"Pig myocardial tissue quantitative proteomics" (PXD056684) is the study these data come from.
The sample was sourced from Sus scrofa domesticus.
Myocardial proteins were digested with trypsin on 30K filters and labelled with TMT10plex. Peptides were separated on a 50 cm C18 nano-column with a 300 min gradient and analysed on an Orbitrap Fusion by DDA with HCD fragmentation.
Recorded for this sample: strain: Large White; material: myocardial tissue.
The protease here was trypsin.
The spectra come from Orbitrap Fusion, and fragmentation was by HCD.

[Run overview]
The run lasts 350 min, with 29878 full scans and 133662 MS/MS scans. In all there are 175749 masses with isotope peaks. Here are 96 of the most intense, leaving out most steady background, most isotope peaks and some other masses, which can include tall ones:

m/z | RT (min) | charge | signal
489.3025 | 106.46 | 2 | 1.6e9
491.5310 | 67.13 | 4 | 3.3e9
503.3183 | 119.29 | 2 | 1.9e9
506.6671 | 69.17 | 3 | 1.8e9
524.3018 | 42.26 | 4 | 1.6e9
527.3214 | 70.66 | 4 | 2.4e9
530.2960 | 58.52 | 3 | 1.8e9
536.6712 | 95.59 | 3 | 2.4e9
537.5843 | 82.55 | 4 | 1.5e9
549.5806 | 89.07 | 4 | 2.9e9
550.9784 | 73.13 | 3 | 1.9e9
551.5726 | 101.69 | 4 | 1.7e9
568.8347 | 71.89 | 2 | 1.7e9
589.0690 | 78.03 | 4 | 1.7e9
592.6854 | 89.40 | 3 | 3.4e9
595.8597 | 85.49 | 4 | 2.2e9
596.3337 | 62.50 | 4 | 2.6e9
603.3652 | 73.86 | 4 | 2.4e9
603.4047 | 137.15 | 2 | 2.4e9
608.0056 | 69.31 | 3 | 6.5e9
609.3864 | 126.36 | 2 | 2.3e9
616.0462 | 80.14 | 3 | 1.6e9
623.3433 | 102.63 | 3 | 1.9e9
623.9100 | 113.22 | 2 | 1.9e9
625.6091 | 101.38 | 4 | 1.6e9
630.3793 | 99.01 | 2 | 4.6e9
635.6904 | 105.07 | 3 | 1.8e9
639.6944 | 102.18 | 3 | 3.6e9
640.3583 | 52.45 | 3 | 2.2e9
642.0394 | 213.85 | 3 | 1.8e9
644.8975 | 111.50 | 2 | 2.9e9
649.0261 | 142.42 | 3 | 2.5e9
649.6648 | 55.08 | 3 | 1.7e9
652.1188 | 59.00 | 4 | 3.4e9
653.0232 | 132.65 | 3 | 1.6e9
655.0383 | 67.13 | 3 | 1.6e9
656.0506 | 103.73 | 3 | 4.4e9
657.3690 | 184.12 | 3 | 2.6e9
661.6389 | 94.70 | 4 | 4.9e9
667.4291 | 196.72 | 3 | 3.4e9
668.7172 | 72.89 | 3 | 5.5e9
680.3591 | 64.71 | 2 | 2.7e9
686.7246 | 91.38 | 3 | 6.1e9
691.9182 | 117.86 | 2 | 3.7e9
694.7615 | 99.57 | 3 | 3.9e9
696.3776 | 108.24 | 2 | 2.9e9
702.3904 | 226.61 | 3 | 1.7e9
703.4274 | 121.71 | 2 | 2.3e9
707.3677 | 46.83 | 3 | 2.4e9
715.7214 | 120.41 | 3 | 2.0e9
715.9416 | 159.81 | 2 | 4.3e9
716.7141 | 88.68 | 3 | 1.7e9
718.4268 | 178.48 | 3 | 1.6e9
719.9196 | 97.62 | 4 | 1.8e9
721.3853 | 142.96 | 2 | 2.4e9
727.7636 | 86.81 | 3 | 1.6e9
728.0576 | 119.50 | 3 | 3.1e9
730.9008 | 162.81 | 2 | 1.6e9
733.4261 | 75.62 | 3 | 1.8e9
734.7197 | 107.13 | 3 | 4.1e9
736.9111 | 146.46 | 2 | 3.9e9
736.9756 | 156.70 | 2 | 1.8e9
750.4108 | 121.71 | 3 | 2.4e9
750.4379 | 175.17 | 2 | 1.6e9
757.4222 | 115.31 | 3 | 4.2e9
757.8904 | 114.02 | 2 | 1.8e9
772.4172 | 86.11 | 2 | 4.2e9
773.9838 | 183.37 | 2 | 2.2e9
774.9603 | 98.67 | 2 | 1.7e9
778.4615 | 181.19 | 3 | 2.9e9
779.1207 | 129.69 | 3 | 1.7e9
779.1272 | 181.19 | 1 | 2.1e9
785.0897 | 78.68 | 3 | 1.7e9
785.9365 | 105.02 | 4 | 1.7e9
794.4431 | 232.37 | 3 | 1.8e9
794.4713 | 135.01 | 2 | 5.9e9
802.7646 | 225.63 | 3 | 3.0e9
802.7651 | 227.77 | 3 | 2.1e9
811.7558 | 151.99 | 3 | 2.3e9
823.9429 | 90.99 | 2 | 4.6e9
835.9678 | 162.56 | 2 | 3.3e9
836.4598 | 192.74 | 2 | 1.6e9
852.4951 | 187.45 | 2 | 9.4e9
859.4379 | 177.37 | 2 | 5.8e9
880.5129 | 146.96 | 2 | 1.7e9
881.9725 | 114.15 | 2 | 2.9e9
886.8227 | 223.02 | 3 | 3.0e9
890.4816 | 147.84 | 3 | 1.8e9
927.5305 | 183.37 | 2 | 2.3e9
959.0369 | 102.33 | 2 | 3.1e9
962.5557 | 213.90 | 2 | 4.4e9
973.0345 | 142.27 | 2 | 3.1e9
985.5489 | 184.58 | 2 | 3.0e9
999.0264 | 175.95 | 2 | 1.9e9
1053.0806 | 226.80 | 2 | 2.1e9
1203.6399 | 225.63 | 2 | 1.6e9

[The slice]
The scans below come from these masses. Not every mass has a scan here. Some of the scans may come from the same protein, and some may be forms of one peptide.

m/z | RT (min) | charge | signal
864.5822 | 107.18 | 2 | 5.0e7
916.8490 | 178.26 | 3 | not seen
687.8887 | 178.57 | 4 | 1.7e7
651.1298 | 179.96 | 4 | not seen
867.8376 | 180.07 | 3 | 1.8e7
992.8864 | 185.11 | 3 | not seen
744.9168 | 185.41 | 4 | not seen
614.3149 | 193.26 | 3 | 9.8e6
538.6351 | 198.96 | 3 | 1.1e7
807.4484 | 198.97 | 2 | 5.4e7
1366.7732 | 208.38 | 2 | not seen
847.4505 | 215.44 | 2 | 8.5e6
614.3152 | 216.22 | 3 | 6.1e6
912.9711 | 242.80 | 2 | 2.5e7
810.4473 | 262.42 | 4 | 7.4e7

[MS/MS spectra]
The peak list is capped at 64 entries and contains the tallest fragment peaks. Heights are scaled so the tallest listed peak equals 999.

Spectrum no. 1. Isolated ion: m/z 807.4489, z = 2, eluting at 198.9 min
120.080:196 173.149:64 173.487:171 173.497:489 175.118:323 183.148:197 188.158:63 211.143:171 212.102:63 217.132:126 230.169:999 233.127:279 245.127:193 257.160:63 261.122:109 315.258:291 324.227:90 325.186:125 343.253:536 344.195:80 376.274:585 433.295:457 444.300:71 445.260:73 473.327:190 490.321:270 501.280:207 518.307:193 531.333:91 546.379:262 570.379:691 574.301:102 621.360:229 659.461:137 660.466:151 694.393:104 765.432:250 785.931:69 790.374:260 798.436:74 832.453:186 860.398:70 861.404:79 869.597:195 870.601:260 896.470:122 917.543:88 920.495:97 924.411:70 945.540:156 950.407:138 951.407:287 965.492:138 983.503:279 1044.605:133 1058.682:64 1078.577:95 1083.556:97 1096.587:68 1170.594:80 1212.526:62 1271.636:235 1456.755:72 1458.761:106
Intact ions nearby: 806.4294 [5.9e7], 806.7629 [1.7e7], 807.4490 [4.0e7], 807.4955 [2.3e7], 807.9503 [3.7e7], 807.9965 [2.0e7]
Peptide call: (tmt)-LTSYAMSIPFVR
Confidence: 99%
Annotation: cleaved tag = 230.169 | b1 = 343.253 | y1 = 175.118 | a1 = 315.258 | b7 = 983.503 | b5 = 765.432 | y11 = 1271.636 | y4-NH3 = 501.280 | imm(F) = 120.080 | y4 = 518.307 | b7-H2O = 965.492 | b6 = 896.470 | b4 = 694.393 | y9 = 1083.556 | y8 = 920.495 | b8-H2O = 1078.577 | b3 = 531.333 | int PFV = 344.195 | y10 = 1170.594 | parent-H2O++ = 798.436 | b2 = 444.300 | b8 = 1096.587 | y2-NH3 = 257.160
Probably co-isolated: (tmt)-LFMPNLVPPK(tmt) (2+), giving y1 = 376.274 | y2 = 473.327 | b2 = 490.321 | y3 = 570.379 | b3 = 621.360 | b5 = 832.453 | b6 = 945.540 | b7 = 1044.605

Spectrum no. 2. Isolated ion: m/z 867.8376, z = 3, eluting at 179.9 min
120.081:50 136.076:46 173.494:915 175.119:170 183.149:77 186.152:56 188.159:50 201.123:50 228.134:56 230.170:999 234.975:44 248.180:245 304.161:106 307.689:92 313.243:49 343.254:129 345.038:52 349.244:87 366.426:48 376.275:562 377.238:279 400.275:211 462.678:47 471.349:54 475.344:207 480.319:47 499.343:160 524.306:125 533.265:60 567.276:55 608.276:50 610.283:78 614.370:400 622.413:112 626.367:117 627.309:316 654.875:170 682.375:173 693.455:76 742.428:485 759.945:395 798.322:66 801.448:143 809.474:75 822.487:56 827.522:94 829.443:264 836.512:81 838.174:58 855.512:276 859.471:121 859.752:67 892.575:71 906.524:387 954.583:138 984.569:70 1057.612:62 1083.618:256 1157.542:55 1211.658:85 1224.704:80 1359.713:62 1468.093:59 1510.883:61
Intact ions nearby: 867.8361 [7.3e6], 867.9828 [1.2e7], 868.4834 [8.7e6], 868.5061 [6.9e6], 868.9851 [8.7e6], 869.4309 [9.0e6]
Peptide call: (tmt)-GLVDQLVEPLGPGLK(tmt)PPEER
Confidence: 98%
Annotation: cleaved tag = 230.170 | b5 = 742.428 | b4 = 614.370 | y12++ = 759.945 | y5 = 627.309 | b6 = 855.512 | b8 = 1083.618 | b2 = 400.275 | y1 = 175.119 | y10++ = 654.875 | b3 = 499.343 | b7 = 954.583 | y9++ = 626.367 | y2 = 304.161 | a6 = 827.522 | y5-NH3 = 610.283 | y6 = 984.569 | a3 = 471.349

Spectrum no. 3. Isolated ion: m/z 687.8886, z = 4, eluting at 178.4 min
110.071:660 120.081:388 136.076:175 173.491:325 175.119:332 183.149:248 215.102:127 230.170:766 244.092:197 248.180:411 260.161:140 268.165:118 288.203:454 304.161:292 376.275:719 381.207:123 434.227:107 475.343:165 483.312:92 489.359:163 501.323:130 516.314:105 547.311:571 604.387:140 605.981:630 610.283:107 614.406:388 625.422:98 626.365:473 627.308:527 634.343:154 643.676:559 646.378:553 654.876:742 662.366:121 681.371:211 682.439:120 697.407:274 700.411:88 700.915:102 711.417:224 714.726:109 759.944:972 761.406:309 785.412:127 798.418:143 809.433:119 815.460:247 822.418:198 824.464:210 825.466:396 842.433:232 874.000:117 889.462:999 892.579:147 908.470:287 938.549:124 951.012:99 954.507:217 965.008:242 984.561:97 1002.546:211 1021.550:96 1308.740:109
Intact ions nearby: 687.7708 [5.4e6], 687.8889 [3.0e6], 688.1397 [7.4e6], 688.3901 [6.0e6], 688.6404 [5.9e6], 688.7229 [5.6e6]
Compared with scan 2, this peptide measures about 147.03 Da heavier. Recurring here: scan 2's y1, y2, y5, y6, y9++, y10++ and y12++. Shifted by that mass: that scan's b2 to 547.311 (b3 here), b3 to 646.378 (b4 here), b4 to 761.406 (b5 here), b5 to 889.462 (b6 here), b6 to 1002.546 (b7 here).
Peptide call: (tmt)-M(ox)GLVDQLVEPLGPGLK(tmt)PPEER
Confidence: 99%
Annotation: b6 = 889.462 | y12++ = 759.944 | cleaved tag = 230.170 | y10++ = 654.876 | b3 = 547.311 | b4 = 646.378 | y5 = 627.308 | y9++ = 626.365 | b6-CH4SO = 825.466 | y1 = 175.119 | b5 = 761.406 | y2 = 304.161 | b5-CH4SO = 697.407 | y13-H2O++ = 815.460 | y11++ = 711.417 | b7 = 1002.546 | y13++ = 824.464 | b7-CH4SO = 938.549 | int PLG = 268.165 | y14++ = 874.000 | y10 = 1308.740 | y5-NH3 = 610.283 | b2 = 434.227 | int PGLK(tmt) = 625.422 | y6 = 984.561 | b3-CH4SO = 483.312

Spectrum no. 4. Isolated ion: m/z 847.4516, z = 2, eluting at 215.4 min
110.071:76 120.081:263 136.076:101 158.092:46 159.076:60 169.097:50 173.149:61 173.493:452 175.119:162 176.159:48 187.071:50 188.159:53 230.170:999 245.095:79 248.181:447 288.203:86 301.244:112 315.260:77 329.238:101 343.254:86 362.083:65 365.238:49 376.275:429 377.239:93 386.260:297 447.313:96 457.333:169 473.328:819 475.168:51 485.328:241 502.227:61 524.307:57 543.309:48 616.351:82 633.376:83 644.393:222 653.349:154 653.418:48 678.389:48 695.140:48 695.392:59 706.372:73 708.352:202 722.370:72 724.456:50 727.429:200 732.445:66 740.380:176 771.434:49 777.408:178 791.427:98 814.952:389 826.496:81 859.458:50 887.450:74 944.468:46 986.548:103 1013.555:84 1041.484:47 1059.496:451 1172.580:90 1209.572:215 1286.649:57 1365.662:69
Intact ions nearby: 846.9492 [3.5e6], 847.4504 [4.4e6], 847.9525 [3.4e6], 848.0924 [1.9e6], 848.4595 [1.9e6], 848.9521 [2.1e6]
Peptide call: (tmt)-VGVPAAFDMMLTGR
Confidence: 99%
Annotation: cleaved tag = 230.170 | b2 = 386.260 | imm(F) = 120.081 | b3 = 485.328 | y11 = 1209.572 | y6 = 708.352 | a3 = 457.333 | y1 = 175.119 | a1 = 301.244 | b8 = 986.548 | b1 = 329.238 | y13 = 1365.662 | int PAAFD = 502.227 | b6 = 724.456 | b5 = 653.418 | y9 = 1041.484 | y1-NH3 = 158.092

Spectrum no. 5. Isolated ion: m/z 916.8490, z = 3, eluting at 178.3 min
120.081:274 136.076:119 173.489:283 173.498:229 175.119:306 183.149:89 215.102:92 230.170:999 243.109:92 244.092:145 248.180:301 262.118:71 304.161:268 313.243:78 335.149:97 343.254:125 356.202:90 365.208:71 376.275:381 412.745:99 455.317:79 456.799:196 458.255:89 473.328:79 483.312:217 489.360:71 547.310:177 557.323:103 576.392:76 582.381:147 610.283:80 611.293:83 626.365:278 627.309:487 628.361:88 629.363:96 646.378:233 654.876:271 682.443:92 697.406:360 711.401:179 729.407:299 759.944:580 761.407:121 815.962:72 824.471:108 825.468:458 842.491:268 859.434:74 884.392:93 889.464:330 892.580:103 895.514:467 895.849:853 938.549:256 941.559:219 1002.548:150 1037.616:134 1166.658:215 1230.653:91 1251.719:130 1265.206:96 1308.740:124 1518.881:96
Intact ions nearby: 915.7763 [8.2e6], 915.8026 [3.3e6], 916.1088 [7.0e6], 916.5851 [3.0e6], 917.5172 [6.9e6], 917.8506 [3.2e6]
The same neutral mass as scan 3, at another charge and at about the same time. Recurring here: scan 3's y1, y2, y5, y9++, y10, y10++, y12++ and y13++.
Peptide call: (tmt)-M(ox)GLVDQLVEPLGPGLK(tmt)PPEER
Confidence: 99%
Annotation: cleaved tag = 230.170 | parent-CH4SO+++ isotope = 895.849 | y12++ = 759.944 | y5 = 627.309 | parent-CH4SO+++ = 895.514 | b6-CH4SO = 825.468 | b5-CH4SO = 697.406 | b6 = 889.464 | y1 = 175.119 | y9++ = 626.365 | y10++ = 654.876 | y2 = 304.161 | b7-CH4SO = 938.549 | b4 = 646.378 | b3-CH4SO = 483.312 | b9-CH4SO = 1166.658 | b3 = 547.310 | b7 = 1002.548 | b4-CH4SO = 582.381 | b8-CH4SO = 1037.616 | y9 = 1251.719 | y10 = 1308.740 | b5 = 761.407 | y13++ = 824.471 | y12 = 1518.881 | b9 = 1230.653 | b4-H2O = 628.361 | y5-NH3 = 610.283
Probably co-isolated: (tmt)-NNVATLVFNQVDSNDSGEYIC(cam)R (3+), giving y2 = 335.149 | b2 = 458.255 | b3 = 557.323 | y4 = 611.293 | b5 = 729.407 | b6 = 842.491 | y7 = 884.392 | b7 = 941.559

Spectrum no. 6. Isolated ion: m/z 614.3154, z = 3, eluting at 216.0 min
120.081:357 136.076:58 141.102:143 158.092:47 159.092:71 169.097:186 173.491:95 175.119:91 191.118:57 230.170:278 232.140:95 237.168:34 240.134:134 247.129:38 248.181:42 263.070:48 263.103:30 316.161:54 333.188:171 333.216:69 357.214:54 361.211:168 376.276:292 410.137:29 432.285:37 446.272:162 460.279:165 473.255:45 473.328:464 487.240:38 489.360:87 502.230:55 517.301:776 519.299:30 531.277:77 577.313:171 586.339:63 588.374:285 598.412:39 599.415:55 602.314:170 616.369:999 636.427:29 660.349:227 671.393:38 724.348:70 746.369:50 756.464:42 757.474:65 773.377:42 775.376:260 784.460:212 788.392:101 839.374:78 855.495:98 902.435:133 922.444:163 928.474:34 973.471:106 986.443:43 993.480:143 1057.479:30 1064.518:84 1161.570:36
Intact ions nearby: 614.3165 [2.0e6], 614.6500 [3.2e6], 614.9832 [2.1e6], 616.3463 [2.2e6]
Peptide call: (tmt)-MVGVPAAFDM(ox)MLTGR
Confidence: 95%
Annotation: b4 = 616.369 | b3 = 517.301 | imm(F) = 120.081 | a4 = 588.374 | cleaved tag = 230.170 | y7-CH4SO = 775.376 | y6-CH4SO = 660.349 | b6 = 784.460 | int PA = 169.097 | y5 = 577.313 | y3 = 333.188 | b1 = 361.211 | b2 = 460.279 | y8-CH4SO = 922.444 | y4 = 446.272 | int PA-CO = 141.102 | y9-CH4SO = 993.480 | int PAA = 240.134 | b7 = 855.495 | y2 = 232.140 | y1 = 175.119 | y10-CH4SO = 1064.518 | y7 = 839.374 | y6 = 724.348 | a1 = 333.216 | int PAAFD = 502.230 | y3-NH3 = 316.161 | int DM(ox) = 263.070 | y1-NH3 = 158.092 | y8 = 986.443 | a6 = 756.464 | a2 = 432.285 | y11-CH4SO = 1161.570 | y9 = 1057.479 | int FD = 263.103 | int FDM(ox) = 410.137
Probably co-isolated: (tmt)-WDAWNALGNLPK(tmt) (3+), giving y1 = 376.276 | y2 = 473.328 | b2 = 531.277 | b3 = 602.314 | y5 = 757.474 | b4 = 788.392 | b5 = 902.435 | b6 = 973.471

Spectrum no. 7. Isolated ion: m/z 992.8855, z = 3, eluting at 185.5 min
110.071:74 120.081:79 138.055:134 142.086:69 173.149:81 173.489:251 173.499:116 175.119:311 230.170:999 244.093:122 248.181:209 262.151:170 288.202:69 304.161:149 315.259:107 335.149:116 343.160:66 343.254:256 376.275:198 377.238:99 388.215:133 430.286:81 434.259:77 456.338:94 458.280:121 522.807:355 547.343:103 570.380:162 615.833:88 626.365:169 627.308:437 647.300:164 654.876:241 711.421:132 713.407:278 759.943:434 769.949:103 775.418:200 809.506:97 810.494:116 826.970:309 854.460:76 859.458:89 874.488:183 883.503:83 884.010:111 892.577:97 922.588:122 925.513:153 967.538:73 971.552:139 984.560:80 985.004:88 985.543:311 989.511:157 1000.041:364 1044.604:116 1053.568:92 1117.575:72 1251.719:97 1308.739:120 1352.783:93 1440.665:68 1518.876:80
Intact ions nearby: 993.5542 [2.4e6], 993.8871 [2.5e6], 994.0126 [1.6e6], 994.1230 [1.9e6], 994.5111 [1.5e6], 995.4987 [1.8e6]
Against scan 3, this peptide measures about 228.11 Da heavier. Recurring here: scan 3's y2, y5, y6, y9++, y10, y10++, y11++ and y12++. Moved by the same mass: scan 3's b3 to 775.418 (b4 here), b4 to 874.488 (b5 here), b5 to 989.511 (b6 here), b6 to 1117.575 (b7 here).
Peptide call: (tmt)-K(succ)M(ox)GLVDQLVEPLGPGLK(tmt)PPEER
Confidence: 90%
Annotation: cleaved tag = 230.170 | y5 = 627.308 | y12++ = 759.943 | y1 = 175.119 | y10++ = 654.876 | b4 = 775.418 | b5 = 874.488 | y9++ = 626.365 | b6 = 989.511 | b6-CH4SO = 925.513 | y2 = 304.161 | parent-CH4SO+++ = 971.552 | b4++ = 388.215 | y11++ = 711.421 | b1 = 458.280 | y10 = 1308.739 | b5-CH4SO = 810.494 | y9 = 1251.719 | b7-CH4SO = 1053.568 | b8++ = 615.833 | a1 = 430.286 | y12 = 1518.876 | y6 = 984.560 | b13-H2O++ = 854.460 | y6-NH3 = 967.538 | b7 = 1117.575 | int VDQ = 343.160

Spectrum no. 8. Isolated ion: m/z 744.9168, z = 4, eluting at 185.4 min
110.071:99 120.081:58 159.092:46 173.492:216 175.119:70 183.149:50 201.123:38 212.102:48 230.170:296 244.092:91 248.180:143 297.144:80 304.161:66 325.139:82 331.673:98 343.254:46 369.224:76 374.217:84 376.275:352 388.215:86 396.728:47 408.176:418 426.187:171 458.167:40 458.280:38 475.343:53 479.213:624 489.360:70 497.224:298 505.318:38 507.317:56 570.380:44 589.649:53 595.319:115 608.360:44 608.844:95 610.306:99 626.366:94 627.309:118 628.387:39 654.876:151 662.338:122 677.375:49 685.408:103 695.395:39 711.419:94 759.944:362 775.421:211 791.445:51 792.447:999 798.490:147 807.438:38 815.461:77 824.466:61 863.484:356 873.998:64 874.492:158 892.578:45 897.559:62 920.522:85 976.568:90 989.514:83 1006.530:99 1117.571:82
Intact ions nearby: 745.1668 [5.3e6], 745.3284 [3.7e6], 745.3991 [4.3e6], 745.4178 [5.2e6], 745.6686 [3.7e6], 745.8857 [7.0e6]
The same neutral mass as scan 7, in a different charge state and at about the same time. Shared peaks include scan 7's b7, y1, y2, y5, y9++, y10++, y11++ and y12++.
Peptide call: (tmt)-K(succ)M(ox)GLVDQLVEPLGPGLK(tmt)PPEER
Confidence: 90%
Annotation: y12++ = 759.944 | cleaved tag = 230.170 | b4 = 775.421 | b5 = 874.492 | y10++ = 654.876 | b3 = 662.338 | y5 = 627.309 | b3++ = 331.673 | y9++ = 626.366 | y11++ = 711.419 | b4++ = 388.215 | b6 = 989.514 | b7 = 1117.571 | y13-H2O++ = 815.461 | y1 = 175.119 | y2 = 304.161 | y14++ = 873.998 | y13++ = 824.466 | y20+++ = 791.445 | int GPG = 212.102 | b1 = 458.280

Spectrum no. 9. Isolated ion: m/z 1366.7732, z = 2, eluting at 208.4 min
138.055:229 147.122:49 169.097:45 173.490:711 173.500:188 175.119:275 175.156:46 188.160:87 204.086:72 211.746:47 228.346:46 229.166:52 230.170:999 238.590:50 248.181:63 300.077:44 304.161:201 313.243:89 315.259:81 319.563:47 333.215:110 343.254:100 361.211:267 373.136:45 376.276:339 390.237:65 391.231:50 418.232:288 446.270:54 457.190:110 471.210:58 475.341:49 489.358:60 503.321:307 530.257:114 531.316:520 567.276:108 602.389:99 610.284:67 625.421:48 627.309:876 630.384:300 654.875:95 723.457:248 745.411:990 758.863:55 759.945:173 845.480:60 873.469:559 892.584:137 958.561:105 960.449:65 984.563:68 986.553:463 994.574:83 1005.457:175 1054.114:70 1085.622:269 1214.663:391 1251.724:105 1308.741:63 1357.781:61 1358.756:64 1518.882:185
Relative to scan 5, the neutral mass is about 15.99 Da lighter. Shared peaks include scan 5's y1, y2, y5, y9, y10, y10++, y12 and y12++. Moved by the same mass: that scan's b3 to 531.316, b4 to 630.384, b5 to 745.411, b6 to 873.469, b7 to 986.553.
Peptide call: (tmt)-MGLVDQLVEPLGPGLK(tmt)PPEER
Confidence: 99%
Annotation: cleaved tag = 230.170 | b5 = 745.411 | y5 = 627.309 | b6 = 873.469 | b3 = 531.316 | b7 = 986.553 | b9 = 1214.663 | a3 = 503.321 | b4 = 630.384 | b2 = 418.232 | y1 = 175.119 | b8 = 1085.622 | b1 = 361.211 | y2 = 304.161 | y12 = 1518.882 | y12++ = 759.945 | y4 = 530.257 | a1 = 333.215 | y9 = 1251.724 | a7 = 958.561 | a4 = 602.389 | y10++ = 654.875 | y16++ = 994.574 | y6 = 984.563 | y5-NH3 = 610.284 | a2 = 390.237 | y10 = 1308.741 | a6 = 845.480 | int PGLK(tmt) = 625.421

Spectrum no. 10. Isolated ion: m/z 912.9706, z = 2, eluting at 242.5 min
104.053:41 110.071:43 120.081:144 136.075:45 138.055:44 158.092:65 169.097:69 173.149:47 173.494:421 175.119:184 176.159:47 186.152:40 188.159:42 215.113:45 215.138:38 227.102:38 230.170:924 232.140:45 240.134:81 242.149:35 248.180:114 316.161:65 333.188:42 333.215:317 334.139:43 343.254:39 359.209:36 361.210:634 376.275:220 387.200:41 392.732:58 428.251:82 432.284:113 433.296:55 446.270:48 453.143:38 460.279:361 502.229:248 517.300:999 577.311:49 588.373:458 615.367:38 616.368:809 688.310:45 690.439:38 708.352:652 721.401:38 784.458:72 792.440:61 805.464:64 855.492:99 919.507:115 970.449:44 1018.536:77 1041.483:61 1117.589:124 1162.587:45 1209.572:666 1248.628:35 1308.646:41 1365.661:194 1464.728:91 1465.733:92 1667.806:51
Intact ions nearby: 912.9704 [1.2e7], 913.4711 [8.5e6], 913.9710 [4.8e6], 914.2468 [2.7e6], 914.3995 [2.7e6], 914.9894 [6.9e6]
Against scan 6, this peptide measures about 16.00 Da lighter. The peaks in common include that scan's b4, b6, b7, y1, y2, y3, y4 and y5. Moved by the same mass: scan 6's y6 to 708.352, y8 to 970.449, y9 to 1041.483.
Peptide call: (tmt)-MVGVPAAFDMMLTGR
Confidence: 99%
Annotation: b3 = 517.300 | cleaved tag = 230.170 | b4 = 616.368 | y11 = 1209.572 | y6 = 708.352 | b1 = 361.210 | a4 = 588.373 | b2 = 460.279 | a1 = 333.215 | int PAAFD = 502.229 | y13 = 1365.661 | y1 = 175.119 | imm(F) = 120.081 | b9 = 1117.589 | a2 = 432.284 | b7 = 855.492 | y14 isotope = 1465.733 | y14 = 1464.728 | int PAA = 240.134 | b6 = 784.458 | int PA = 169.097 | y3-NH3 = 316.161 | y1-NH3 = 158.092 | y9 = 1041.483 | y5 = 577.311 | y4 = 446.270 | y2 = 232.140 | y2-NH3 = 215.113 | y8 = 970.449 | int AFD = 334.139 | y3 = 333.188 | int PAAF = 387.200 | imm(M) = 104.053 | y12 = 1308.646 | int LT = 215.138 | b10 = 1248.628

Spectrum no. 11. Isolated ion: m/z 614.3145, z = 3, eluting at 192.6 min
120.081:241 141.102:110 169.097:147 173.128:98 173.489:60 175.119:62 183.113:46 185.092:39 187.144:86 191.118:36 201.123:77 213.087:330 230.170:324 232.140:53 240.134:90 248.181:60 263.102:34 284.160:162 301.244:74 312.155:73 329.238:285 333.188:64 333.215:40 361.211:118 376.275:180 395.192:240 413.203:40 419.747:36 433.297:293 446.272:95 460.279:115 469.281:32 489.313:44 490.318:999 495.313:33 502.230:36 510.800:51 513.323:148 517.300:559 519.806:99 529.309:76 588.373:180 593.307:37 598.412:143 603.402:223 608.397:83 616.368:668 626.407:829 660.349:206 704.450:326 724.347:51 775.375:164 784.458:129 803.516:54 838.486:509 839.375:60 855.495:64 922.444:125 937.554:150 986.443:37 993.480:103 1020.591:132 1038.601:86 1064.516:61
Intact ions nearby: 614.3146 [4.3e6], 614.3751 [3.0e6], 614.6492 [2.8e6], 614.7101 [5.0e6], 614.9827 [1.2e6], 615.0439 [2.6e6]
The same precursor as scan 6, but 23 min earlier. A modification may sit on another residue here, which would move the fragments between the two sites. The peaks in common include that scan's b7, y1, y2, y3, y4, y6, y7 and y8.
Peptide call: (tmt)-MVGVPAAFDMM(ox)LTGR
Confidence: 90%
Lower-ranked matches: (tmt)-MVGVPAAFDM(ox)MLTGR (confidence 5%)
Annotation (best match): b4 = 616.368 | b3 = 517.300 | cleaved tag = 230.170 | imm(F) = 120.081 | y6-CH4SO = 660.349 | a4 = 588.373 | y7-CH4SO = 775.375 | b6 = 784.458 | y8-CH4SO = 922.444 | b1 = 361.211 | b2 = 460.279 | y9-CH4SO = 993.480 | y4 = 446.272 | int PAA = 240.134 | y5-CH4SO = 529.309 | y3 = 333.188 | b7 = 855.495 | y1 = 175.119 | y10-CH4SO = 1064.516 | y7 = 839.375 | y2 = 232.140 | y6 = 724.347 | a1 = 333.215 | y5 = 593.307 | y8 = 986.443 | int PAAFD = 502.230
Probably co-isolated: (tmt)-VPSLPDVTVTLGGK(tmt) (3+), giving y1 = 376.275 | y2 = 433.297 | y3 = 490.318 | b3 = 513.323 | y4 = 603.402 | b4 = 626.407 | y5 = 704.450 | y6 = 803.516 | b6 = 838.486 | b7 = 937.554 | b8 = 1038.601

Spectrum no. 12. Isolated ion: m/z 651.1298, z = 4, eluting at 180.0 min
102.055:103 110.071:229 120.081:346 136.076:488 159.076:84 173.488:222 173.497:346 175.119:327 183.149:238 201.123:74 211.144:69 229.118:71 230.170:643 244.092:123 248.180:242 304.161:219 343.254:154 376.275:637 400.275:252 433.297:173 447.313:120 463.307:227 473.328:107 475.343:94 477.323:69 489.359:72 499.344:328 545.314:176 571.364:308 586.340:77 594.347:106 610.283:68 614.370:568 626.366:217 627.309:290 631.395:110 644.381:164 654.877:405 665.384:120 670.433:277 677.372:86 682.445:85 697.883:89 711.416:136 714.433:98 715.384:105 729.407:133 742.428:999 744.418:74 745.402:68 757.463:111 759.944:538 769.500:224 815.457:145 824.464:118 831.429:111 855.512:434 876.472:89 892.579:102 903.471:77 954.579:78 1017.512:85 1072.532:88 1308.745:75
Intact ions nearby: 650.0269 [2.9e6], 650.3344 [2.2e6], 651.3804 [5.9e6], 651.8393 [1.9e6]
Same neutral mass as scan 2, in a different charge state and at about the same time. The peaks in common include scan 2's b6, b7, y1, y2, y5, y9++, y10++ and y12++.
Peptide call: (tmt)-GLVDQLVEPLGPGLK(tmt)PPEER
Confidence: 98%
Annotation: b5 = 742.428 | cleaved tag = 230.170 | b4 = 614.370 | y12++ = 759.944 | b6 = 855.512 | y10++ = 654.877 | b3 = 499.344 | y1 = 175.119 | y5 = 627.309 | b2 = 400.275 | y2 = 304.161 | y9++ = 626.366 | y13-H2O++ = 815.457 | y11++ = 711.416 | y13++ = 824.464 | imm(E) = 102.055 | a5 = 714.433 | b7 = 954.579 | y10 = 1308.745 | y5-NH3 = 610.283

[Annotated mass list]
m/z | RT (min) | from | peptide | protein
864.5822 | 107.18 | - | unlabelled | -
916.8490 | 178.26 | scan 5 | (tmt)-M(ox)GLVDQLVEPLGPGLK(tmt)PPEER | HADHA
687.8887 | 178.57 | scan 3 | (tmt)-M(ox)GLVDQLVEPLGPGLK(tmt)PPEER | HADHA
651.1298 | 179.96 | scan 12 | (tmt)-GLVDQLVEPLGPGLK(tmt)PPEER | HADHA
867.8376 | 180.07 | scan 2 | (tmt)-GLVDQLVEPLGPGLK(tmt)PPEER | HADHA
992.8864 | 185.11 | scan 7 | (tmt)-K(succ)M(ox)GLVDQLVEPLGPGLK(tmt)PPEER | HADHA
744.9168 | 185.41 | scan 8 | (tmt)-K(succ)M(ox)GLVDQLVEPLGPGLK(tmt)PPEER | HADHA
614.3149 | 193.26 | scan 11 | (tmt)-MVGVPAAFDMM(ox)LTGR (site uncertain) | HADHA
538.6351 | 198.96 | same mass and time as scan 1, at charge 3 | (tmt)-LTSYAMSIPFVR | HADHA
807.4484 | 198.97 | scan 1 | (tmt)-LTSYAMSIPFVR | HADHA
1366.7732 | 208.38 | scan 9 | (tmt)-MGLVDQLVEPLGPGLK(tmt)PPEER | HADHA
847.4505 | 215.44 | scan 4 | (tmt)-VGVPAAFDMMLTGR | HADHA
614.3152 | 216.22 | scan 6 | (tmt)-MVGVPAAFDM(ox)MLTGR | HADHA
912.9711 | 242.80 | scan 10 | (tmt)-MVGVPAAFDMMLTGR | HADHA
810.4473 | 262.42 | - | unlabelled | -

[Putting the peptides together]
- Scans 1, 2, 3, 4, 5, 6, 7, 8, 9, 10, 11 and 12: 6 peptides of Trifunctional enzyme subunit alpha, mitochondrial (HADHA, Q29554). These scans cover residues 191-205, 214-235 and 268-279 of its 763 residues.